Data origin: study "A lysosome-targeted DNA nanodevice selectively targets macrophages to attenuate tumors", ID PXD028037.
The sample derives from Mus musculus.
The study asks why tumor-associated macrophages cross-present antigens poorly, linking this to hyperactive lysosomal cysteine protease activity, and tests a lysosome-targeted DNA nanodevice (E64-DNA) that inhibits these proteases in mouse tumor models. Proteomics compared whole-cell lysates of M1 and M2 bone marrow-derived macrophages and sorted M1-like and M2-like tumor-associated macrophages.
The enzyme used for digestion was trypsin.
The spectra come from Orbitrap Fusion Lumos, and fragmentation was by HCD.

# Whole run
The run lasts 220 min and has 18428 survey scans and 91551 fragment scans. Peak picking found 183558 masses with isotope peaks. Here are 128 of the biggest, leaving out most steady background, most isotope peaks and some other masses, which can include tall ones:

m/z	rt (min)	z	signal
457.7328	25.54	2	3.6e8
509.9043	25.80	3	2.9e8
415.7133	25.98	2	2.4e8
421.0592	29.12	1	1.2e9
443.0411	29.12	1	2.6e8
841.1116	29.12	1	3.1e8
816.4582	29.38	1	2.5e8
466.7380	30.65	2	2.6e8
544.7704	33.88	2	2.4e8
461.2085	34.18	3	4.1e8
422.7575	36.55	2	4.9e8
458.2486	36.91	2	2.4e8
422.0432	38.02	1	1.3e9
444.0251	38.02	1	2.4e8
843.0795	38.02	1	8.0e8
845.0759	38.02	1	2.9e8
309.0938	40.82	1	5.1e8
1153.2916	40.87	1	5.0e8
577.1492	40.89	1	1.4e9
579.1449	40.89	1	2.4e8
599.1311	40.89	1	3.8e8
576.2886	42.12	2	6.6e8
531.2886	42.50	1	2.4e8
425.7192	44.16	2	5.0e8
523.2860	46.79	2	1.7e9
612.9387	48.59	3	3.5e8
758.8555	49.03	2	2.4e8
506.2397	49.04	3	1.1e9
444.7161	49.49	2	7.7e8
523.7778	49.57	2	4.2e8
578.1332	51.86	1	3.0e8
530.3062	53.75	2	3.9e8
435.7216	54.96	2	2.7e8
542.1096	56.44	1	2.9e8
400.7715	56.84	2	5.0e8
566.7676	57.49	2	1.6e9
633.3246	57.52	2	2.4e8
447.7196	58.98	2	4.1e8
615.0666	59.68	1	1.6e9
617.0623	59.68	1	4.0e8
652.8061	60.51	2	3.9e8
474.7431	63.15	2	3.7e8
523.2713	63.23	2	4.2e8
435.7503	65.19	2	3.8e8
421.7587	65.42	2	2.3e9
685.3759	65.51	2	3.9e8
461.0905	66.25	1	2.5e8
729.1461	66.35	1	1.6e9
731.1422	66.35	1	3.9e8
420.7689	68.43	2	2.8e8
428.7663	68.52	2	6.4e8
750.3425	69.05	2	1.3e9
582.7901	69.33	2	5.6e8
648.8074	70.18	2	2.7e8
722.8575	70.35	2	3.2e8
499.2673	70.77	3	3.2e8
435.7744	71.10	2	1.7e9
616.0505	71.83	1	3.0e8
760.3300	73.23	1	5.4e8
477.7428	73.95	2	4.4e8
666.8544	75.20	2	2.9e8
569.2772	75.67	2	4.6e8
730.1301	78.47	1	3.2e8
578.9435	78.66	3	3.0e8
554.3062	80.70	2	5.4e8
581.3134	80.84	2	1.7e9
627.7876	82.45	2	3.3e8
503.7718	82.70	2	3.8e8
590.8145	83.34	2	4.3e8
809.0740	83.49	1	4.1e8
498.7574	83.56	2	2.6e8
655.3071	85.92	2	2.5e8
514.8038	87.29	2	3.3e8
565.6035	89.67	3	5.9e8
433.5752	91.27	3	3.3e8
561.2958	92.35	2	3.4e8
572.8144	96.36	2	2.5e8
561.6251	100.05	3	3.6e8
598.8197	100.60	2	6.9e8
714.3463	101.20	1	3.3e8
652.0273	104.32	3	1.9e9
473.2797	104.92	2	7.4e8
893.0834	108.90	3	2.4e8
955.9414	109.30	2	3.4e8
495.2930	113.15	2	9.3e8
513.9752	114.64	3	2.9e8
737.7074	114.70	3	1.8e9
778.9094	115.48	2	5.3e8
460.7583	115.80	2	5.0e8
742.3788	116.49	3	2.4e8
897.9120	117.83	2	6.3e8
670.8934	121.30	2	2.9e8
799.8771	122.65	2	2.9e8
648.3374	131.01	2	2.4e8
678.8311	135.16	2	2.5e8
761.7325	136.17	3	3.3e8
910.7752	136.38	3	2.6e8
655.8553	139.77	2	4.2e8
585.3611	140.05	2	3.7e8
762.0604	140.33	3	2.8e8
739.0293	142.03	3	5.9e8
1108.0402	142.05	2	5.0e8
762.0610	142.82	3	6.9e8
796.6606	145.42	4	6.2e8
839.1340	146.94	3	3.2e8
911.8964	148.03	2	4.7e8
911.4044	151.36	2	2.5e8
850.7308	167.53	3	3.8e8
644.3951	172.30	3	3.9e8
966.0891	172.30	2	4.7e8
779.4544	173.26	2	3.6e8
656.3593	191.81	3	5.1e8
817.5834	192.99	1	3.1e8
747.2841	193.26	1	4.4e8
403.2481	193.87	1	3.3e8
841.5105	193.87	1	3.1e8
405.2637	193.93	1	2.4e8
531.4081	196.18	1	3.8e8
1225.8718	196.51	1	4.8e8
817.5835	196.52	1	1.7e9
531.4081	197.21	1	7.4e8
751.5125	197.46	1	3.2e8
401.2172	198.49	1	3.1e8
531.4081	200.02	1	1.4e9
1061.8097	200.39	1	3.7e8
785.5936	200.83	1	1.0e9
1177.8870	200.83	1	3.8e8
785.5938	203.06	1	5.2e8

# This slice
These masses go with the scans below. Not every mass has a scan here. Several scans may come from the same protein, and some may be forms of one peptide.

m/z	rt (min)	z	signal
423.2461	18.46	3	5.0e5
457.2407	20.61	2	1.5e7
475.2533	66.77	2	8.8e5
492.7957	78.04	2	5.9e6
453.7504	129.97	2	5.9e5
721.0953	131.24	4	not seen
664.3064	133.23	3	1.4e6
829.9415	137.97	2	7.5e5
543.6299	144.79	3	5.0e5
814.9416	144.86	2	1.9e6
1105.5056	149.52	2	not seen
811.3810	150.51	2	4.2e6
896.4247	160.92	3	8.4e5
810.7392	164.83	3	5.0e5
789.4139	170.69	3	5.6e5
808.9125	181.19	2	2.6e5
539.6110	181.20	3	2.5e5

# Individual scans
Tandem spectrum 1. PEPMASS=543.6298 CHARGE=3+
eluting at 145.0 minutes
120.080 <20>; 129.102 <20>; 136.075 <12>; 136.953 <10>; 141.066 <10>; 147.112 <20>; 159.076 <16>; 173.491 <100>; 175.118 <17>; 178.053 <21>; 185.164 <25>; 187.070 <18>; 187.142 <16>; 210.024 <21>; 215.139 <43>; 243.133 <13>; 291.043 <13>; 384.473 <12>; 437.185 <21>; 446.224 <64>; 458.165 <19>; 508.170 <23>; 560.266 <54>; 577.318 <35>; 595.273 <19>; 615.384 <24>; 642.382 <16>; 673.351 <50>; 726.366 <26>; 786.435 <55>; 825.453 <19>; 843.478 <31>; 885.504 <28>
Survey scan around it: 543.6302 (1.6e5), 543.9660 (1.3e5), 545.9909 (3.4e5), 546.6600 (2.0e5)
Leading candidate: GETLETLVLLNPSDK
Reliability: 0.99
Protein: Microtubule-associated protein 1S (Map1s, Q8C052)
Fragment ions:
mz,ion
129.102,y(1)-H2O+
147.112,y(1)+
159.076,a(2)+
187.070,b(2)+
446.224,y(4)+
560.266,y(5)+
673.351,y(6)+
726.366,b(7)-H2O+
786.435,y(7)+
885.504,y(8)+

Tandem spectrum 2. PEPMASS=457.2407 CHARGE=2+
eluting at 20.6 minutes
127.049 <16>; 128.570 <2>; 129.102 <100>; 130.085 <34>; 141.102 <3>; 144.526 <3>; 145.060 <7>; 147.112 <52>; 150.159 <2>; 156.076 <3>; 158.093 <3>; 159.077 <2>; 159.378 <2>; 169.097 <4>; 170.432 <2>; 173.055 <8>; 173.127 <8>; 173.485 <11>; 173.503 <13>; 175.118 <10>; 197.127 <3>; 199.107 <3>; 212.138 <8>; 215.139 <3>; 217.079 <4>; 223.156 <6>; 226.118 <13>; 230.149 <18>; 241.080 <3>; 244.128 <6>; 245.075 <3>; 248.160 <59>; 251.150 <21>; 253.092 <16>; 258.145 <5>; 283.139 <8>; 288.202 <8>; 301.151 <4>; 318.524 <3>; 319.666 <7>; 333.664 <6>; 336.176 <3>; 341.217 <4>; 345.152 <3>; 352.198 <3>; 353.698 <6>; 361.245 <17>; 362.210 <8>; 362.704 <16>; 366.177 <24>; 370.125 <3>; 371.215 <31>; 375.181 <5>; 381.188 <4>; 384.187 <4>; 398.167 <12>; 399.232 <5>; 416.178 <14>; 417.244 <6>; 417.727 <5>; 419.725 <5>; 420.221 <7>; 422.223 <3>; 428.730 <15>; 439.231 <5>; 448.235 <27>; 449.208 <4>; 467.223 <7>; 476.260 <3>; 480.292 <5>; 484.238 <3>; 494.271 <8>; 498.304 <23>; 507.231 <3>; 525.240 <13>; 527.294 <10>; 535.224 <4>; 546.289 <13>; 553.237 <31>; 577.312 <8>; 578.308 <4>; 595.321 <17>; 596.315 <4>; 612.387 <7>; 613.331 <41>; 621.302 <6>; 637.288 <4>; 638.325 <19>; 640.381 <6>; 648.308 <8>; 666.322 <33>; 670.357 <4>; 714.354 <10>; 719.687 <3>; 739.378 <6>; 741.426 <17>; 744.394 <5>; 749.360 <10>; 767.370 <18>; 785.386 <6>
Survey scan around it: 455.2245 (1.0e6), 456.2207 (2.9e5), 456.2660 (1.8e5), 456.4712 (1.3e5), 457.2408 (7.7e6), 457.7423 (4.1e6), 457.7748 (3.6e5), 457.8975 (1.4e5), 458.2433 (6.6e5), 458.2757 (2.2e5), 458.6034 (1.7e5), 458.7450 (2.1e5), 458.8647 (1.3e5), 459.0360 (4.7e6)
Leading candidate: GDKDHLTK
Reliability: 0.99
Protein: Protein S100-A10 (S100a10, P08207)
Fragment ions:
mz,ion
129.102,y(1)-H2O+
130.085,y(1)-NH3+
145.060,a(2)+
147.112,y(1)+
173.055,b(2)+
197.127,internal LT-H2O
215.139,internal LT
223.156,internal HL-CO
230.149,y(2)-H2O+
244.128,internal DK
248.160,y(2)+
251.150,internal HL
253.092,internal DH
283.139,b(3)-H2O+
301.151,b(3)+
333.664,b(6)++
352.198,internal HLT
361.245,y(3)+
362.210,y(6)-H2O++
362.704,y(6)-NH3++
366.177,internal DHL
371.215,y(6)++
375.181,b(7)-H2O++
381.188,internal KDH
384.187,b(7)++
398.167,b(4)-H2O+
416.178,b(4)+
419.725,y(7)-H2O++
420.221,y(7)-NH3++
428.730,y(7)++
448.235,prec-H2O++
467.223,internal DHLT
480.292,y(4)-H2O+
494.271,internal KDHL
498.304,y(4)+
525.240,a(5)+
535.224,b(5)-H2O+
553.237,b(5)+
595.321,y(5)-H2O+
613.331,y(5)+
638.325,a(6)+
648.308,b(6)-H2O+
666.322,b(6)+
739.378,a(7)+
741.426,y(6)+
749.360,b(7)-H2O+
767.370,b(7)+

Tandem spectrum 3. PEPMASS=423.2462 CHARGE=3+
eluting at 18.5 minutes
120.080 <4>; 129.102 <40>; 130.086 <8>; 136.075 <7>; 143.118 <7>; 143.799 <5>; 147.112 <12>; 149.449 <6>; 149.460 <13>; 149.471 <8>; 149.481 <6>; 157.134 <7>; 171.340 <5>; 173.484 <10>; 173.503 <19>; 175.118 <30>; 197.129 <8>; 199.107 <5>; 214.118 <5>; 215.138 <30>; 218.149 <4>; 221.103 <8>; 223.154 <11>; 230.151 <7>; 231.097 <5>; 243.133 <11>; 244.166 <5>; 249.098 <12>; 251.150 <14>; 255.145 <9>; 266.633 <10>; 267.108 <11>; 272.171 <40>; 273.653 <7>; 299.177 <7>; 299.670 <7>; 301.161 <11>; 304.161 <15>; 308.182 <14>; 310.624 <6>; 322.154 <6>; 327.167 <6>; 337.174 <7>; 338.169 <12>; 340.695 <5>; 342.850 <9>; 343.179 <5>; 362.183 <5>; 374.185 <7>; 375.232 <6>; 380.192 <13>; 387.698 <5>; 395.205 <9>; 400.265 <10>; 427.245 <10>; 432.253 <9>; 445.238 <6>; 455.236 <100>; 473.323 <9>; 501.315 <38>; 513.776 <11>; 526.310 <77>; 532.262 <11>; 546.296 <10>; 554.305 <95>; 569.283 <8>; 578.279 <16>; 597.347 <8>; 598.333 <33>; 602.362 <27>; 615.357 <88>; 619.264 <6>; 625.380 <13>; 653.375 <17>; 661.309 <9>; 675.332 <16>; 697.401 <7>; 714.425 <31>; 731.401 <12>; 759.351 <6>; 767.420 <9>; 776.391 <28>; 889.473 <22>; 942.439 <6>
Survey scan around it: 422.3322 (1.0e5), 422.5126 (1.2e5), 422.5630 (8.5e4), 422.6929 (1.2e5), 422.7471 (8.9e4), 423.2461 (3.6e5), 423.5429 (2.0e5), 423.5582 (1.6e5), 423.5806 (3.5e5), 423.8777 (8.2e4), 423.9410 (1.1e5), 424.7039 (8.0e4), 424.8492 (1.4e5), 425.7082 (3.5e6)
Leading candidate: RSGPGVVNTKPR
Reliability: 0.99
Protein: Microtubule-associated protein 1S (Map1s, Q8C052)
Fragment ions:
mz,ion
175.118,y(1)+
214.118,internal VN
230.151,internal TK
255.145,y(2)-NH3+
272.171,y(2)+
299.177,y(5)-H2O++
299.670,y(5)-NH3++
301.161,b(3)+
308.182,y(5)++
400.265,y(3)+
427.245,y(8)-NH3++
455.236,b(5)+
501.315,y(4)+
526.310,a(6)+
554.305,b(6)+
597.347,y(5)-H2O+
598.333,y(5)-NH3+
615.357,y(5)+
625.380,a(7)+
653.375,b(7)+
697.401,y(6)-NH3+
714.425,y(6)+
767.420,b(8)+

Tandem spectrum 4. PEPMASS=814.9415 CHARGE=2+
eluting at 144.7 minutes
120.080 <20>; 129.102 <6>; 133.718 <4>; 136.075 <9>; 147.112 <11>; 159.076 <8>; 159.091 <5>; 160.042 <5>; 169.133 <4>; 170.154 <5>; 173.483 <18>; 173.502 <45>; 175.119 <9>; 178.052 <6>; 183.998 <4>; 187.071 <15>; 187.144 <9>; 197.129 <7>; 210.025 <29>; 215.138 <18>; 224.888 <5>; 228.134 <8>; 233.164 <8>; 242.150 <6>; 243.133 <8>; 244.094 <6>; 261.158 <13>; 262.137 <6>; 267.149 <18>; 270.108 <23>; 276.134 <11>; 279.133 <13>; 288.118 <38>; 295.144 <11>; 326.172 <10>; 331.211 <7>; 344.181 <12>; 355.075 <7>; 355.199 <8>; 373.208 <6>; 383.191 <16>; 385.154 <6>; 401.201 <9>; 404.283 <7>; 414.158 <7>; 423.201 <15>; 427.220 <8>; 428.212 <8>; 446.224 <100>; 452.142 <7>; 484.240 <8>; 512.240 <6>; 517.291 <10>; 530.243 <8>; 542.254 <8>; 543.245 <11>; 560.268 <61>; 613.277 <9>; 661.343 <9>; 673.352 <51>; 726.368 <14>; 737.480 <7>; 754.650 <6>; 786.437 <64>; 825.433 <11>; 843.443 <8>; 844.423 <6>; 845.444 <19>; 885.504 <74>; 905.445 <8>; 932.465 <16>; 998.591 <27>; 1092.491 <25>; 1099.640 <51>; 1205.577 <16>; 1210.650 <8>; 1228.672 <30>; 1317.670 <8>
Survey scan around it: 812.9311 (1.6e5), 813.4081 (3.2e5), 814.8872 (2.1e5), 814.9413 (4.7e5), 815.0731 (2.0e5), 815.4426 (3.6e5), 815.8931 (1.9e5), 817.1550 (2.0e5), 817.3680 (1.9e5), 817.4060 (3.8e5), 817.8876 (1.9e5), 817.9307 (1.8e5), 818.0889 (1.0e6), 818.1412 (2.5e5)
Same neutral mass as scan 1, at another charge and at about the same time. The peaks in common include that scan's b(2)+, y(1)+, y(4)+, y(5)+, y(6)+, y(7)+ and y(8)+.
Leading candidate: GETLETLVLLNPSDK
Reliability: 0.99
Protein: Microtubule-associated protein 1S (Map1s, Q8C052)
Fragment ions:
mz,ion
129.102,y(1)-H2O+
147.112,y(1)+
159.076,a(2)+
187.071,b(2)+
187.144,internal TL-CO
197.129,internal TL-H2O
215.138,internal TL
228.134,internal LN
243.133,internal LE
262.137,y(2)+
270.108,b(3)-H2O+
288.118,b(3)+
326.172,internal ETL-H2O
344.181,internal ETL
373.208,a(4)+
383.191,b(4)-H2O+
401.201,b(4)+
414.158,internal NPSD
428.212,y(4)-H2O+
446.224,y(4)+
512.240,b(5)-H2O+
530.243,b(5)+
542.254,y(5)-H2O+
543.245,y(5)-NH3+
560.268,y(5)+
613.277,b(6)-H2O+
673.352,y(6)+
726.368,b(7)-H2O+
786.437,y(7)+
825.433,b(8)-H2O+
843.443,b(8)+
885.504,y(8)+
998.591,y(9)+
1099.640,y(10)+
1210.650,y(11)-H2O+
1228.672,y(11)+

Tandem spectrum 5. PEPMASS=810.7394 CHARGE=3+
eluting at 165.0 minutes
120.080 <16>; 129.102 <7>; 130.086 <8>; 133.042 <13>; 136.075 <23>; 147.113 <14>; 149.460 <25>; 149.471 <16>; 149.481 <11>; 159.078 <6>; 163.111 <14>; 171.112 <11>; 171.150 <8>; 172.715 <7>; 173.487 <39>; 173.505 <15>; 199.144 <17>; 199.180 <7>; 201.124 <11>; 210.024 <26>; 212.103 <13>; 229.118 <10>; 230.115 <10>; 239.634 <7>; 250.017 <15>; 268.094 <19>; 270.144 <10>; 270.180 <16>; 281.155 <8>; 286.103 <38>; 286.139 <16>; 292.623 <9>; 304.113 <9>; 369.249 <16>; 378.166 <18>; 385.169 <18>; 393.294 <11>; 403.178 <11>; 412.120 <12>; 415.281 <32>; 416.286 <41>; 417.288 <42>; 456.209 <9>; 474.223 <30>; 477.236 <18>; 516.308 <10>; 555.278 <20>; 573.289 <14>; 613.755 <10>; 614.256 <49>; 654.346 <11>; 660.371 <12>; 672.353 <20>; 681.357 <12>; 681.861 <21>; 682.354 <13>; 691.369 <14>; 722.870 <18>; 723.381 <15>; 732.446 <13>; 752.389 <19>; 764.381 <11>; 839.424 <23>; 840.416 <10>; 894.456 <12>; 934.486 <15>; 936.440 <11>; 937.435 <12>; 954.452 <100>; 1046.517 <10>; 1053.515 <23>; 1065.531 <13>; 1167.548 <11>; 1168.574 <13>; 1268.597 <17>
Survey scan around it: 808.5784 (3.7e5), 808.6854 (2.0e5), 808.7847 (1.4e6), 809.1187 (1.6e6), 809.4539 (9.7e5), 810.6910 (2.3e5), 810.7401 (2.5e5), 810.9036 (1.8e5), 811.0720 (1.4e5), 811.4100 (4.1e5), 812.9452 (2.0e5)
Leading candidate: DSTVAVVVYDITNVN(deam)SFQQTTK
Reliability: 0.98
Protein: Ras-related protein Rab-6A (Rab6a, P35279)
Fragment ions:
mz,ion
120.080,immonium F
129.102,y(1)-H2O+
130.086,y(1)-NH3+
136.075,immonium Y
147.113,y(1)+
270.180,internal VAV
286.103,b(3)-H2O+
304.113,b(3)+
369.249,internal VAVV
378.166,internal VYD
385.169,b(4)-H2O+
403.178,b(4)+
456.209,b(5)-H2O+
474.223,b(5)+
477.236,internal VVYD
555.278,b(6)-H2O+
573.289,b(6)+
654.346,b(7)-H2O+
672.353,b(7)+
682.354,y(12)-H2O++
752.389,y(6)+
839.424,y(7)+
934.486,b(9)+
936.440,y(8)-H2O+
937.435,y(8)-NH3+
954.452,y(8)+
1053.515,y(9)+
1167.548,y(10)+
1268.597,y(11)+

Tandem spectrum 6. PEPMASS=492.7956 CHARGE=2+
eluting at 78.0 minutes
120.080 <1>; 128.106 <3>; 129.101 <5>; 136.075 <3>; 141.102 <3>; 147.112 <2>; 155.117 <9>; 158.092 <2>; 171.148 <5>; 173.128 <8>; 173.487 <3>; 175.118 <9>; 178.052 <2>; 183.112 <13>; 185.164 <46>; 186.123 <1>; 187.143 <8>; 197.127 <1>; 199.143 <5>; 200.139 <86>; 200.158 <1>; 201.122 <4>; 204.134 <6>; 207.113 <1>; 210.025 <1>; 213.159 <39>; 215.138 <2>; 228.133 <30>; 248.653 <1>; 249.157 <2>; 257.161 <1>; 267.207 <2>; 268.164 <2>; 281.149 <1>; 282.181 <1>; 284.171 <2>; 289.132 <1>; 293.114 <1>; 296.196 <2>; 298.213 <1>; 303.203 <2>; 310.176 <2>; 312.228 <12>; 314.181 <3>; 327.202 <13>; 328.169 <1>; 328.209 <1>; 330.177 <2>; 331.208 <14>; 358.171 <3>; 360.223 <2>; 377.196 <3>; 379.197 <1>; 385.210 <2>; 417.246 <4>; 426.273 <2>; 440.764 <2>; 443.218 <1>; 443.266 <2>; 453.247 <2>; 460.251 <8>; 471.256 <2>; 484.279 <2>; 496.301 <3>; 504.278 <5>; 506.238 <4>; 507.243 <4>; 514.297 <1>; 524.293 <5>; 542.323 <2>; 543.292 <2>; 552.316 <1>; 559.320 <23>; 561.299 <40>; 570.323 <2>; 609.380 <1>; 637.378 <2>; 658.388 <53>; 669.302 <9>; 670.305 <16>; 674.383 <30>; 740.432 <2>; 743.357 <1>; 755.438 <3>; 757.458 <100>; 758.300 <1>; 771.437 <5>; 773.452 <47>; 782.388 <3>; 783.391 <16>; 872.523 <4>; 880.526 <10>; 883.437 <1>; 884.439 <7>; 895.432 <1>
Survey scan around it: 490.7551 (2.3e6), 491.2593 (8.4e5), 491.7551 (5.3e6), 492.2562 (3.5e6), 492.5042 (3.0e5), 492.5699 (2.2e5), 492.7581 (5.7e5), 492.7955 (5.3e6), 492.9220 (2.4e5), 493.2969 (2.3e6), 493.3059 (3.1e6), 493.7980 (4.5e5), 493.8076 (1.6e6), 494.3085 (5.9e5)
Leading candidate: NIVVVEGVR
Reliability: 0.99
Protein: Trifunctional enzyme subunit beta, mitochondrial (Hadhb, Q99JY0)
Fragment ions:
mz,ion
158.092,y(1)-NH3+
171.148,internal VV-CO
175.118,y(1)+
199.143,internal VV
200.139,a(2)+
228.133,b(2)+
257.161,y(2)-NH3+
298.213,internal VVV
310.176,b(3)-NH3+
314.181,y(3)-NH3+
327.202,b(3)+
331.208,y(3)+
385.210,internal VVEG
426.273,b(4)+
460.251,y(4)+
484.279,prec-NH3++
559.320,y(5)+
658.388,y(6)+
740.432,y(7)-NH3+
757.458,y(7)+
Probably co-isolated: LVVLGSGGVGK/2 at m/z 493.31, with y(1)+ 147.112, y(2)+ 204.134, b(2)+ 213.159, y(3)+ 303.203, b(3)+ 312.228, y(4)+ 360.223, y(5)+ 417.246, y(6)+ 504.278, y(7)+ 561.299, y(8)+ 674.383, y(9)+ 773.452, y(10)+ 872.523

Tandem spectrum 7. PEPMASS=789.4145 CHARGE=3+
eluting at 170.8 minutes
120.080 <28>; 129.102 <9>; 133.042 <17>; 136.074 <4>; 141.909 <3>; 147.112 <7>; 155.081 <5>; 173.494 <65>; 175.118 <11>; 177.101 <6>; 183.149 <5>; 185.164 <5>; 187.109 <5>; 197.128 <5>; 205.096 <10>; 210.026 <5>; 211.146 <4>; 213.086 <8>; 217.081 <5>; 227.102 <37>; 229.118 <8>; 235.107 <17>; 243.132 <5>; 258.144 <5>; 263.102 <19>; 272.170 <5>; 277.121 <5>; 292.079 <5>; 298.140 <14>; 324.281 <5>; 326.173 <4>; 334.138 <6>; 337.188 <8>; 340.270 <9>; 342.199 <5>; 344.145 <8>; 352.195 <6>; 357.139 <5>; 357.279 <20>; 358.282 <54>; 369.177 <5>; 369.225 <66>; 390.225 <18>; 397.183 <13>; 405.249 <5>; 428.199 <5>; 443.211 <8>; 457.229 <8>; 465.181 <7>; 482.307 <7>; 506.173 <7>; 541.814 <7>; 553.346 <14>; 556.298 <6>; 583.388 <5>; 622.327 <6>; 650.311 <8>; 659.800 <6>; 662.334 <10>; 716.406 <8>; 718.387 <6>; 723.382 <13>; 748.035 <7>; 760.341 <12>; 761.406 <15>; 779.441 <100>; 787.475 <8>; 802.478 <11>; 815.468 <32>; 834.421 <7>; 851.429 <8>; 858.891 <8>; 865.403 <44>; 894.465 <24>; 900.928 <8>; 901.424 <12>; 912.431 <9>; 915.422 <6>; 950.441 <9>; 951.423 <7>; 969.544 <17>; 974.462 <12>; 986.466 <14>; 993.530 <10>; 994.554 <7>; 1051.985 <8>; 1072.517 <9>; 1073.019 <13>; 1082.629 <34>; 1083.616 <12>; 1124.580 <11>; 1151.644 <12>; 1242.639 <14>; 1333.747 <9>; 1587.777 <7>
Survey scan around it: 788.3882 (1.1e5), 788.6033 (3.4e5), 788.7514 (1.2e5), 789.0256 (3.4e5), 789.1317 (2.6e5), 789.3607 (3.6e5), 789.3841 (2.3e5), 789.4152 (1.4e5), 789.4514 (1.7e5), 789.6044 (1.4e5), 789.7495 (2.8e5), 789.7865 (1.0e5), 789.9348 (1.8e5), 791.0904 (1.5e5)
Leading candidate: VPPPLPDVPGIC(cam)MVDPEALPPR
Reliability: 0.99
Protein: Microtubule-associated protein 1S (Map1s, Q8C052)
Fragment ions:
mz,ion
133.042,immonium C(cam)
175.118,y(1)+
197.128,b(2)+
272.170,y(2)+
298.140,internal PEA
326.173,internal LPD
352.195,y(3)-NH3+
369.177,internal DVPG
369.225,y(3)+
390.225,y(7)++
405.249,internal PPPL
428.199,internal PGIC(cam)
482.307,y(4)+
506.173,internal C(cam)MVD
553.346,y(5)+
716.406,b(7)+
779.441,y(7)+
787.475,a(8)+
815.468,b(8)+
894.465,y(8)+
969.544,b(10)+
993.530,y(9)+
1082.629,b(11)+
1124.580,y(10)+
1242.639,b(12)+
1587.777,b(15)+

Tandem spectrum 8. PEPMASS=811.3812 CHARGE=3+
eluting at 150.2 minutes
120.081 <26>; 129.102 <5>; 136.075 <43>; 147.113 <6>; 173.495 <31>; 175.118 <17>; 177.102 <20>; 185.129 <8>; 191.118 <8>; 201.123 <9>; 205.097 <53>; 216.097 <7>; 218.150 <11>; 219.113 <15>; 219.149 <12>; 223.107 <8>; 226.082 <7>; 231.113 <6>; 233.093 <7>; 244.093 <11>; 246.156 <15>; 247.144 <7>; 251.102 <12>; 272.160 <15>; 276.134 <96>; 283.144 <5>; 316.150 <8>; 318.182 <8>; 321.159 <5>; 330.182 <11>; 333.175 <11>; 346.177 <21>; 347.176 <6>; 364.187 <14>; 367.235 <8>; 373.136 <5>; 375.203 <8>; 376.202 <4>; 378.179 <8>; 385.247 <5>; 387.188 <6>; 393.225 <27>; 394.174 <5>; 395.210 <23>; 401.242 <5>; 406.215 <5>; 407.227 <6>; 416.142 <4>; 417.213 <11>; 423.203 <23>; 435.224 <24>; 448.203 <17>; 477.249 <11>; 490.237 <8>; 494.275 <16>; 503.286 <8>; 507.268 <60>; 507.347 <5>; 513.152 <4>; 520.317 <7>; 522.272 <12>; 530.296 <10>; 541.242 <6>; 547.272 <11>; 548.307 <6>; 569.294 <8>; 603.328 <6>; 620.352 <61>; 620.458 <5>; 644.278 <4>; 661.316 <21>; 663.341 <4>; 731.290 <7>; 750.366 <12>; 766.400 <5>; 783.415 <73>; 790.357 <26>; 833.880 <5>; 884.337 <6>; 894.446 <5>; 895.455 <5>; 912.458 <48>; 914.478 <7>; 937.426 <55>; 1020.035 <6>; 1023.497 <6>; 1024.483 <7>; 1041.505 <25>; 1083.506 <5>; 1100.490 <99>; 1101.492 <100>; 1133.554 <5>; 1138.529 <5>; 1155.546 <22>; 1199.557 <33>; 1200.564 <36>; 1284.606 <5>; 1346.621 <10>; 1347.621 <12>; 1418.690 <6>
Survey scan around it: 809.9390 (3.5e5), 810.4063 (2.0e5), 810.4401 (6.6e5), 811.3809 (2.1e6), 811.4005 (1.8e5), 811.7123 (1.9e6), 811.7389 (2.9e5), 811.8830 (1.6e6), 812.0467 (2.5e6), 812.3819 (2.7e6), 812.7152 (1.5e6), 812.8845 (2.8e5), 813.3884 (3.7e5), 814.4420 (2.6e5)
Leading candidate: no confident match
Part of the spectrum fits: YSIALSDIGDNENEEYLNFAR/3 at m/z 811.71, with y(1)+ 175.118, y(2)+ 246.156, b(2)+ 251.102, b(3)+ 364.187, y(3)+ 393.225, b(4)+ 435.224, y(4)+ 507.268, b(5)+ 548.307, y(5)+ 620.352, b(7)+ 750.366, y(6)+ 783.415, y(7)+ 912.458, y(8)+ 1041.505, y(9)+ 1155.546

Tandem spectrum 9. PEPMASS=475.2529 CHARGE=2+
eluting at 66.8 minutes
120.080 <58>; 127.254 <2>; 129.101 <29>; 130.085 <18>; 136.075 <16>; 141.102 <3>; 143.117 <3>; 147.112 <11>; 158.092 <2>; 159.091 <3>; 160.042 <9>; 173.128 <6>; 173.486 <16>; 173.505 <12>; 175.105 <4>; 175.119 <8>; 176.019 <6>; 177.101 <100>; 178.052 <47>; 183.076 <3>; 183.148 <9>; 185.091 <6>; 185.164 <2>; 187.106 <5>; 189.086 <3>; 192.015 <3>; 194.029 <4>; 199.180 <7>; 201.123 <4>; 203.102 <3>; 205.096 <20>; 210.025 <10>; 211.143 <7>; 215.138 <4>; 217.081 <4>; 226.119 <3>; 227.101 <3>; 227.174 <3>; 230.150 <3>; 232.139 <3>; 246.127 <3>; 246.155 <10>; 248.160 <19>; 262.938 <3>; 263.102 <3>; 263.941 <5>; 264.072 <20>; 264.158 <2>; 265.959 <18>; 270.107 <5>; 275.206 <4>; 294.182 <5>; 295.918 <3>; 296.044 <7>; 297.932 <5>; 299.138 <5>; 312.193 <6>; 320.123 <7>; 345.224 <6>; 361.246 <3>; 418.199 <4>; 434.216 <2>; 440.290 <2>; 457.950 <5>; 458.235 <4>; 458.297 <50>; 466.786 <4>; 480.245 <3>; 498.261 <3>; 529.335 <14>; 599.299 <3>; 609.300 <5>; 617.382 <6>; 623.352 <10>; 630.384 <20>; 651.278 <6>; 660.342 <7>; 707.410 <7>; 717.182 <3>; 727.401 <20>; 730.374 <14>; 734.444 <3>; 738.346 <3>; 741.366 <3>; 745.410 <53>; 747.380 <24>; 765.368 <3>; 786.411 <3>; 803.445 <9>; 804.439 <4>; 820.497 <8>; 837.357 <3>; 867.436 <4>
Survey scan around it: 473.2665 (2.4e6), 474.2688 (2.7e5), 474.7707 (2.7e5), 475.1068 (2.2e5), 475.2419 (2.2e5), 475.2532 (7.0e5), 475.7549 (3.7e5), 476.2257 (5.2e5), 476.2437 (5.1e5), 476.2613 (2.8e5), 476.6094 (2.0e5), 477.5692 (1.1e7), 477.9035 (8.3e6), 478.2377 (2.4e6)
Leading candidate: GFDTAPLTK
Reliability: 0.99
Protein: Rho guanine nucleotide exchange factor 6 (Arhgef6, Q8K4I3)
Fragment ions:
mz,ion
120.080,immonium F
129.101,y(1)-H2O+
130.085,y(1)-NH3+
147.112,y(1)+
177.101,a(2)+
183.148,internal PL-CO
189.086,internal DT-CO
205.096,b(2)+
211.143,internal PL
215.138,internal LT
217.081,internal DT
230.150,y(2)-H2O+
248.160,y(2)+
263.102,internal FD
294.182,internal PLT-H2O
312.193,internal PLT
320.123,b(3)+
361.246,y(3)+
440.290,y(4)-H2O+
458.297,y(4)+
529.335,y(5)+
630.384,y(6)+
727.401,y(7)-H2O+
745.410,y(7)+

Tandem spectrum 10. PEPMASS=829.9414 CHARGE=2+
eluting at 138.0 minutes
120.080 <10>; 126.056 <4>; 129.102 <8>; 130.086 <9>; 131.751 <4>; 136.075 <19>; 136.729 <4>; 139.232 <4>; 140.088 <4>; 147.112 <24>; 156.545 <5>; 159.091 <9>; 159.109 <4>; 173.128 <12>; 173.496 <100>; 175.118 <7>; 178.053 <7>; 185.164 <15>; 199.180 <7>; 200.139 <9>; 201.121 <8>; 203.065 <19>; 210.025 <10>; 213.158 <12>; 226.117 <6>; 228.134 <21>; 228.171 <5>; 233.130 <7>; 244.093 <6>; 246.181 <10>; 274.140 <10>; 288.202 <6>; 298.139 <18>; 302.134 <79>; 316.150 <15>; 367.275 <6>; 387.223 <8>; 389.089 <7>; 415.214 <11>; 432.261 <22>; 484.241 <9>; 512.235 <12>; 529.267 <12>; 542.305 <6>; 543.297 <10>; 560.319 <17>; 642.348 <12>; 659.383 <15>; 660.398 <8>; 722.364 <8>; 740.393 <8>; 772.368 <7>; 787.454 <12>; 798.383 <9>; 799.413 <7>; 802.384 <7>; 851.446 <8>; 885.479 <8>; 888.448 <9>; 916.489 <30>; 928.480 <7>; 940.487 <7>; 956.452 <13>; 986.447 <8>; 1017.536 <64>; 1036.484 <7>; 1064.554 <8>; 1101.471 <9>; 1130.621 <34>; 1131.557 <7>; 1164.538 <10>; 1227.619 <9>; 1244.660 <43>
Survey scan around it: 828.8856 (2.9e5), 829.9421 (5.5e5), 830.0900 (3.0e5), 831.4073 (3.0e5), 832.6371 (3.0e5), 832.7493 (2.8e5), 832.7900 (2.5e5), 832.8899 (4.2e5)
Leading candidate: SDVINLTEQVQWVK
Reliability: 0.99
Protein: Leucyl-cystinyl aminopeptidase (Lnpep, Q8C129)
Fragment ions:
mz,ion
129.102,y(1)-H2O+
130.086,y(1)-NH3+
147.112,y(1)+
159.091,immonium W
185.164,internal VI-CO
200.139,internal IN-CO
203.065,b(2)+
213.158,internal VI
228.134,internal IN
228.171,y(2)-H2O+
246.181,y(2)+
274.140,a(3)+
302.134,b(3)+
387.223,a(4)+
415.214,b(4)+
432.261,y(3)+
512.235,b(5)-NH3+
529.267,b(5)+
542.305,y(4)-H2O+
543.297,y(4)-NH3+
560.319,y(4)+
642.348,b(6)+
659.383,y(5)+
787.454,y(6)+
916.489,y(7)+
1017.536,y(8)+
1130.621,y(9)+
1227.619,b(11)+
1244.660,y(10)+

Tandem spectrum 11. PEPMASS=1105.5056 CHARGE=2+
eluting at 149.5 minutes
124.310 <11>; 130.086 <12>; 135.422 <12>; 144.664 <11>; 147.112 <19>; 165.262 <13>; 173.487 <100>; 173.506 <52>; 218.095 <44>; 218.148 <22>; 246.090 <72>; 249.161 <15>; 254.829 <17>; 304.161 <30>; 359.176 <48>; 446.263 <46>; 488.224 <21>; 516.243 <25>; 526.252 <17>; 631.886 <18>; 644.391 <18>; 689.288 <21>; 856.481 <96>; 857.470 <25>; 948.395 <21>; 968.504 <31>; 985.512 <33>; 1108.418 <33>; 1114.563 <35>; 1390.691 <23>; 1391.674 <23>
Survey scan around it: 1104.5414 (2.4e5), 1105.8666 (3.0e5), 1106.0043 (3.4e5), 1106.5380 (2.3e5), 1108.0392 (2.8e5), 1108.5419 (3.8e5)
Leading candidate: NMIENSMFEEEPDVVDLAK
Reliability: 0.99
Protein: Leucyl-cystinyl aminopeptidase (Lnpep, Q8C129)
Fragment ions:
mz,ion
130.086,y(1)-NH3+
147.112,y(1)+
218.095,a(2)+
218.148,y(2)+
246.090,b(2)+
359.176,b(3)+
446.263,y(4)+
488.224,b(4)+
526.252,internal PDVVD
644.391,y(6)+
689.288,b(6)+
856.481,y(8)+
968.504,y(9)-NH3+
985.512,y(9)+
1114.563,y(10)+
1390.691,y(12)+

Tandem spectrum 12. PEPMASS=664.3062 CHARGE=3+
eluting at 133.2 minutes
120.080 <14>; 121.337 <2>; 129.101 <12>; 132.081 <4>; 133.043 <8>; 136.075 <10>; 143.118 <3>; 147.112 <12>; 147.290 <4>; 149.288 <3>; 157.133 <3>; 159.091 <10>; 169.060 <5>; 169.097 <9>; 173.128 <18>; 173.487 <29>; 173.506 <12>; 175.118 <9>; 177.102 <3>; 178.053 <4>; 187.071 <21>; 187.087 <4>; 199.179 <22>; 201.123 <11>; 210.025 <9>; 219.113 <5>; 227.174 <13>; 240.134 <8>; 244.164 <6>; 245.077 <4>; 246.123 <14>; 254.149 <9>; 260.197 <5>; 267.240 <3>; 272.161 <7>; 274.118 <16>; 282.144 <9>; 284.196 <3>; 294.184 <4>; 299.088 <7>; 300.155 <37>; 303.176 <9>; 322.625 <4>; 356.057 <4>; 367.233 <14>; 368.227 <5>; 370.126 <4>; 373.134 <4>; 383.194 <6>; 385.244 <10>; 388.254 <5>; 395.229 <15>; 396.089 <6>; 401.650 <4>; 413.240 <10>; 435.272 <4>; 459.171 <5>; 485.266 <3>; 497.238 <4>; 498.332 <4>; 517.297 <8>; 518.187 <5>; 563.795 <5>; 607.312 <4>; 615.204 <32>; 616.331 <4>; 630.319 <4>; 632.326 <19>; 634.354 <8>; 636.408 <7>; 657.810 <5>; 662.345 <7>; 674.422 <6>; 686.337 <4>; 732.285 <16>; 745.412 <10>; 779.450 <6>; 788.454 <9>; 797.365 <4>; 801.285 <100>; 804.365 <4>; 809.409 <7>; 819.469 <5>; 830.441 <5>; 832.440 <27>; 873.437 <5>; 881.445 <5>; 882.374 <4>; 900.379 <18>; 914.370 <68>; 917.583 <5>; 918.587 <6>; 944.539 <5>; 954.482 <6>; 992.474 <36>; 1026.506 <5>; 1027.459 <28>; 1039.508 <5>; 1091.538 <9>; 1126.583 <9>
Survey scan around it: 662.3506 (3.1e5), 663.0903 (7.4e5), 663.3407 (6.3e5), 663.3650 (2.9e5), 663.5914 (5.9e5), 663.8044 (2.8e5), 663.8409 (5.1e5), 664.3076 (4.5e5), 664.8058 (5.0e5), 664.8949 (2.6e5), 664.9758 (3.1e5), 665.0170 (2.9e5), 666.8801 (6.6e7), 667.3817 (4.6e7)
Leading candidate: SWEDVDPAVC(cam)SLDEQLK
Reliability: 0.99
Protein: Microtubule-associated protein 1S (Map1s, Q8C052)
Fragment ions:
mz,ion
129.101,y(1)-H2O+
133.043,immonium C(cam)
147.112,y(1)+
159.091,immonium W
246.123,a(2)+
260.197,y(2)+
274.118,b(2)+
373.134,internal DEQ
383.194,internal VDPA
388.254,y(3)+
459.171,internal EDVD
517.297,y(4)+
518.187,b(4)+
630.319,y(11)++
632.326,y(5)+
732.285,b(6)+
745.412,y(6)+
832.440,y(7)+
882.374,b(8)-H2O+
900.379,b(8)+
992.474,y(8)+
1091.538,y(9)+

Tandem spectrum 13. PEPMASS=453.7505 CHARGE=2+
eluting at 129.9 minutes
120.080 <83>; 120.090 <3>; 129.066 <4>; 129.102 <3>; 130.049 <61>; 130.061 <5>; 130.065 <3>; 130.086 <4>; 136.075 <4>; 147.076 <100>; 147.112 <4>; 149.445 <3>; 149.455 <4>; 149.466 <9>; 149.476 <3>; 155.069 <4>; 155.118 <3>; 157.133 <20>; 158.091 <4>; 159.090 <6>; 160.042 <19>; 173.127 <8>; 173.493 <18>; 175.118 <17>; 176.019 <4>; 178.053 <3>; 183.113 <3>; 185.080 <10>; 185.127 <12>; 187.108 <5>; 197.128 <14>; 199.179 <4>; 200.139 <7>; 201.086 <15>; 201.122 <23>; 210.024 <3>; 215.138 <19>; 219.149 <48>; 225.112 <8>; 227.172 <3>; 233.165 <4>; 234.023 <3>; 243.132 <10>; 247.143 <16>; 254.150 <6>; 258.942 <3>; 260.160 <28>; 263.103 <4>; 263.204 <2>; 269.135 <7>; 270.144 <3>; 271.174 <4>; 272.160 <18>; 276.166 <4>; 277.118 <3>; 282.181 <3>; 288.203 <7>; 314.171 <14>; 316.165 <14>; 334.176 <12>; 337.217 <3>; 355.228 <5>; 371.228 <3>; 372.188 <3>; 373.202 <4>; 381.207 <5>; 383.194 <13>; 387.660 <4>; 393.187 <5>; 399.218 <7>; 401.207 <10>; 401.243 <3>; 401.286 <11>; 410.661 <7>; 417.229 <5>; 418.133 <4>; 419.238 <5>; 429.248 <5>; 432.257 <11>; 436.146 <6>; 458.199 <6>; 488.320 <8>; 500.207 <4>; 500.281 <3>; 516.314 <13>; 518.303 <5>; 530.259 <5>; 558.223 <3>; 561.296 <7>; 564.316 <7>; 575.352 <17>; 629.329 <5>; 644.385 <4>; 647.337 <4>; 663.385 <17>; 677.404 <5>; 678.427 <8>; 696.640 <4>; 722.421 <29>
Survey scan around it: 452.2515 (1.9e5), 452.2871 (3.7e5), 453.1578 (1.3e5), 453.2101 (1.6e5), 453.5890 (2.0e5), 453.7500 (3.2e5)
Leading candidate: FVSLAELQ
Reliability: 0.95
Protein: Epoxide hydrolase 1 (Ephx1, Q9D379)
Fragment ions:
mz,ion
120.080,immonium F
129.066,y(1)-H2O+
130.049,y(1)-NH3+
147.076,y(1)+
219.149,a(2)+
243.132,y(2)-NH3+
247.143,b(2)+
254.150,internal SLA-H2O
260.160,y(2)+
272.160,internal SLA
314.171,internal LAE
316.165,b(3)-H2O+
334.176,b(3)+
371.228,internal VSLA
429.248,b(4)-H2O+
500.281,b(5)-H2O+
629.329,b(6)-H2O+
647.337,b(6)+

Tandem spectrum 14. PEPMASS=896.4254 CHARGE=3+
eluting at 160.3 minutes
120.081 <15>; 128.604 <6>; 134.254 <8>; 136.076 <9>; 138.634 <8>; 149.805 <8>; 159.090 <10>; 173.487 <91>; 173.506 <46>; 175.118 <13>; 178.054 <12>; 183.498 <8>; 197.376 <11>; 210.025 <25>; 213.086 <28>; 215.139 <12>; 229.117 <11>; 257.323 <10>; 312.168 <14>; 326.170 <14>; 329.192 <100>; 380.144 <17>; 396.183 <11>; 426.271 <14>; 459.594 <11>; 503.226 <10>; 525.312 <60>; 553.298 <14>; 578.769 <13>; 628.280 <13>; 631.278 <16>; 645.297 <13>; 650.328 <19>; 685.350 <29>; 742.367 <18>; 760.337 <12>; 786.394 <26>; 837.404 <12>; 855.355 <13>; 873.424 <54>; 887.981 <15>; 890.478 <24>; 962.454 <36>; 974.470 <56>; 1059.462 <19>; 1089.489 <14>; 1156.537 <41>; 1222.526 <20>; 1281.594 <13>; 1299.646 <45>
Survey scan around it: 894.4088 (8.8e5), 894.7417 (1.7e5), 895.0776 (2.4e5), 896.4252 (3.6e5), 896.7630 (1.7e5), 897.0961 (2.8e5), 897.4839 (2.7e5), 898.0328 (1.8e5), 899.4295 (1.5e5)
Leading candidate: SGSWNLDTLDIDAPDLTSTC(cam)PVPGR
Reliability: 0.90
Protein: E3 ubiquitin-protein ligase TRIM21 (Trim21, Q62191)
Fragment ions:
mz,ion
159.090,immonium W
175.118,y(1)+
213.086,internal PD
215.139,internal TL
229.117,internal LD
312.168,y(3)-NH3+
326.170,internal PDL
329.192,y(3)+
525.312,y(5)+
628.280,b(6)-NH3+
645.297,b(6)+
650.328,y(12)++
685.350,y(6)+
760.337,b(7)+
786.394,y(7)+
873.424,y(8)+
974.470,b(9)+
1089.489,b(10)+
1299.646,y(12)+

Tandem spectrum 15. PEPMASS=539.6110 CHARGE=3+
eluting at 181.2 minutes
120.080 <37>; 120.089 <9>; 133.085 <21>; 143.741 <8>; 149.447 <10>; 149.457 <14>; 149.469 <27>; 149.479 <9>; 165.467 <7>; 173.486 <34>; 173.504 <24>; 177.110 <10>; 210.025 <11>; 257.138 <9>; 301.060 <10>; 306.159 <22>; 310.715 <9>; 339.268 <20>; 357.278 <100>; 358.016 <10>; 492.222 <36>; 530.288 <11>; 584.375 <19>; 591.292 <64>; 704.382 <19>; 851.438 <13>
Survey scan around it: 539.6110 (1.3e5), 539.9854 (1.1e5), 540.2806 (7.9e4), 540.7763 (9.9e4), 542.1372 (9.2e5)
Leading candidate: MSTYLVAFIVGEMR
Reliability: 0.90
Protein: Leucyl-cystinyl aminopeptidase (Lnpep, Q8C129)
Fragment ions:
mz,ion
120.080,immonium F
306.159,y(2)+
492.222,y(4)+
591.292,y(5)+
704.382,y(6)+
851.438,y(7)+

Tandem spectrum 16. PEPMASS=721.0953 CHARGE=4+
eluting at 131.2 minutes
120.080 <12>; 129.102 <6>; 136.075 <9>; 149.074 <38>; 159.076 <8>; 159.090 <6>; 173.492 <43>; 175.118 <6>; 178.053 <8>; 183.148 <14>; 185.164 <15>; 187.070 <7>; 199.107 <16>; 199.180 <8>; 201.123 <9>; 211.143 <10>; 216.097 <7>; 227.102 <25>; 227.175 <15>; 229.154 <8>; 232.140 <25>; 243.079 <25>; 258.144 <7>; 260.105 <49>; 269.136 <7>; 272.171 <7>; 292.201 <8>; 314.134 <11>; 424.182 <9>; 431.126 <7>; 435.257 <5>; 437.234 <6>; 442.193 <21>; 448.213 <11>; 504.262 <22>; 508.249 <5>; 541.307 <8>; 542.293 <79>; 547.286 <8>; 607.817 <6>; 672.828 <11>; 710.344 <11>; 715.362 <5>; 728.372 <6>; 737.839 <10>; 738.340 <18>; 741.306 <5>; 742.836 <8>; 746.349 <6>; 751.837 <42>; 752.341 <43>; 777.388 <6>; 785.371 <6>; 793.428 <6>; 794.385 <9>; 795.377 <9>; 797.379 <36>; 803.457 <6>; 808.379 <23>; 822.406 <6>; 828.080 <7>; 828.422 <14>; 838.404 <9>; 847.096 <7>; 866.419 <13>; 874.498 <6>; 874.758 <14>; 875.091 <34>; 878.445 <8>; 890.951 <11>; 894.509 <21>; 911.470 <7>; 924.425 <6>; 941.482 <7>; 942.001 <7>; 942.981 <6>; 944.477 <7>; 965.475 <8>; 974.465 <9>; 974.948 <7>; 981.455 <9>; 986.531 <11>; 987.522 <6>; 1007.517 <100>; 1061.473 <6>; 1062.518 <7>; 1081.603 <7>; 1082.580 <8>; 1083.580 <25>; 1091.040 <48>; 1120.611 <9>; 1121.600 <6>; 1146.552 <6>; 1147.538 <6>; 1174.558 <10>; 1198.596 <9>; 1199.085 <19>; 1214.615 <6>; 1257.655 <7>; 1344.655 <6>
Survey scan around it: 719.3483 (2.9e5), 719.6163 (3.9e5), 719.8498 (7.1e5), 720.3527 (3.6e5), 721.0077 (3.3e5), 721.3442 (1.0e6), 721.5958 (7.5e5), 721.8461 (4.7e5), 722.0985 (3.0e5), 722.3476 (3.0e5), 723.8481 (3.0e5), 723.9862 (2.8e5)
Leading candidate: MQPESQPSDTSHLWHIPISYVTDGR
Reliability: 0.99
Protein: Leucyl-cystinyl aminopeptidase (Lnpep, Q8C129)
Fragment ions:
mz,ion
136.075,immonium Y
159.090,immonium W
175.118,y(1)+
216.097,y(4)-NH3++
232.140,y(2)+
243.079,b(2)-NH3+
260.105,b(2)+
314.134,internal PES
442.193,internal QPES
448.213,y(4)+
504.262,y(9)++
547.286,y(5)+
710.344,y(6)+
797.379,y(7)+
874.758,y(23)+++
875.091,y(23)+++ isotope
890.951,y(15)++
941.482,y(16)++
1007.517,y(9)+
1091.040,y(19)++
1120.611,y(10)+
1146.552,y(20)-NH3++
1198.596,y(21)++
1257.655,y(11)+

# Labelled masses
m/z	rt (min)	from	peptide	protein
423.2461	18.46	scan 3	RSGPGVVNTKPR	Map1s
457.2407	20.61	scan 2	GDKDHLTK	S100a10
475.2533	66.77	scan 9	GFDTAPLTK	Arhgef6
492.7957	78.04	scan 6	NIVVVEGVR	Hadhb
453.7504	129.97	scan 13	FVSLAELQ	Ephx1
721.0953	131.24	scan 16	MQPESQPSDTSHLWHIPISYVTDGR	Lnpep
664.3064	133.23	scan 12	SWEDVDPAVC(cam)SLDEQLK	Map1s
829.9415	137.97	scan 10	SDVINLTEQVQWVK	Lnpep
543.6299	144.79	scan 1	GETLETLVLLNPSDK	Map1s
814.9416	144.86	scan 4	GETLETLVLLNPSDK	Map1s
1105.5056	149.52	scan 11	NMIENSMFEEEPDVVDLAK	Lnpep
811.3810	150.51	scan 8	unassigned	-
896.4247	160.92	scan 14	SGSWNLDTLDIDAPDLTSTC(cam)PVPGR	Trim21
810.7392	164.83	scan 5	DSTVAVVVYDITNVN(deam)SFQQTTK	Rab6a
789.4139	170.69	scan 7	VPPPLPDVPGIC(cam)MVDPEALPPR	Map1s
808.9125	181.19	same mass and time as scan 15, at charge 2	MSTYLVAFIVGEMR	Lnpep
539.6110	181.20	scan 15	MSTYLVAFIVGEMR	Lnpep

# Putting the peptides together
- Scans 1, 3, 4, 7 and 12: 4 peptides of Microtubule-associated protein 1S (Map1s, Q8C052). These scans cover residues 45-61, 85-99, 519-530 and 743-764 of its 973 residues.
- Scans 10, 11, 15 and 16: 4 peptides of Leucyl-cystinyl aminopeptidase (Lnpep, Q8C129). These scans cover residues 14-32, 354-367, 639-663 and 678-691 of its 1025 residues.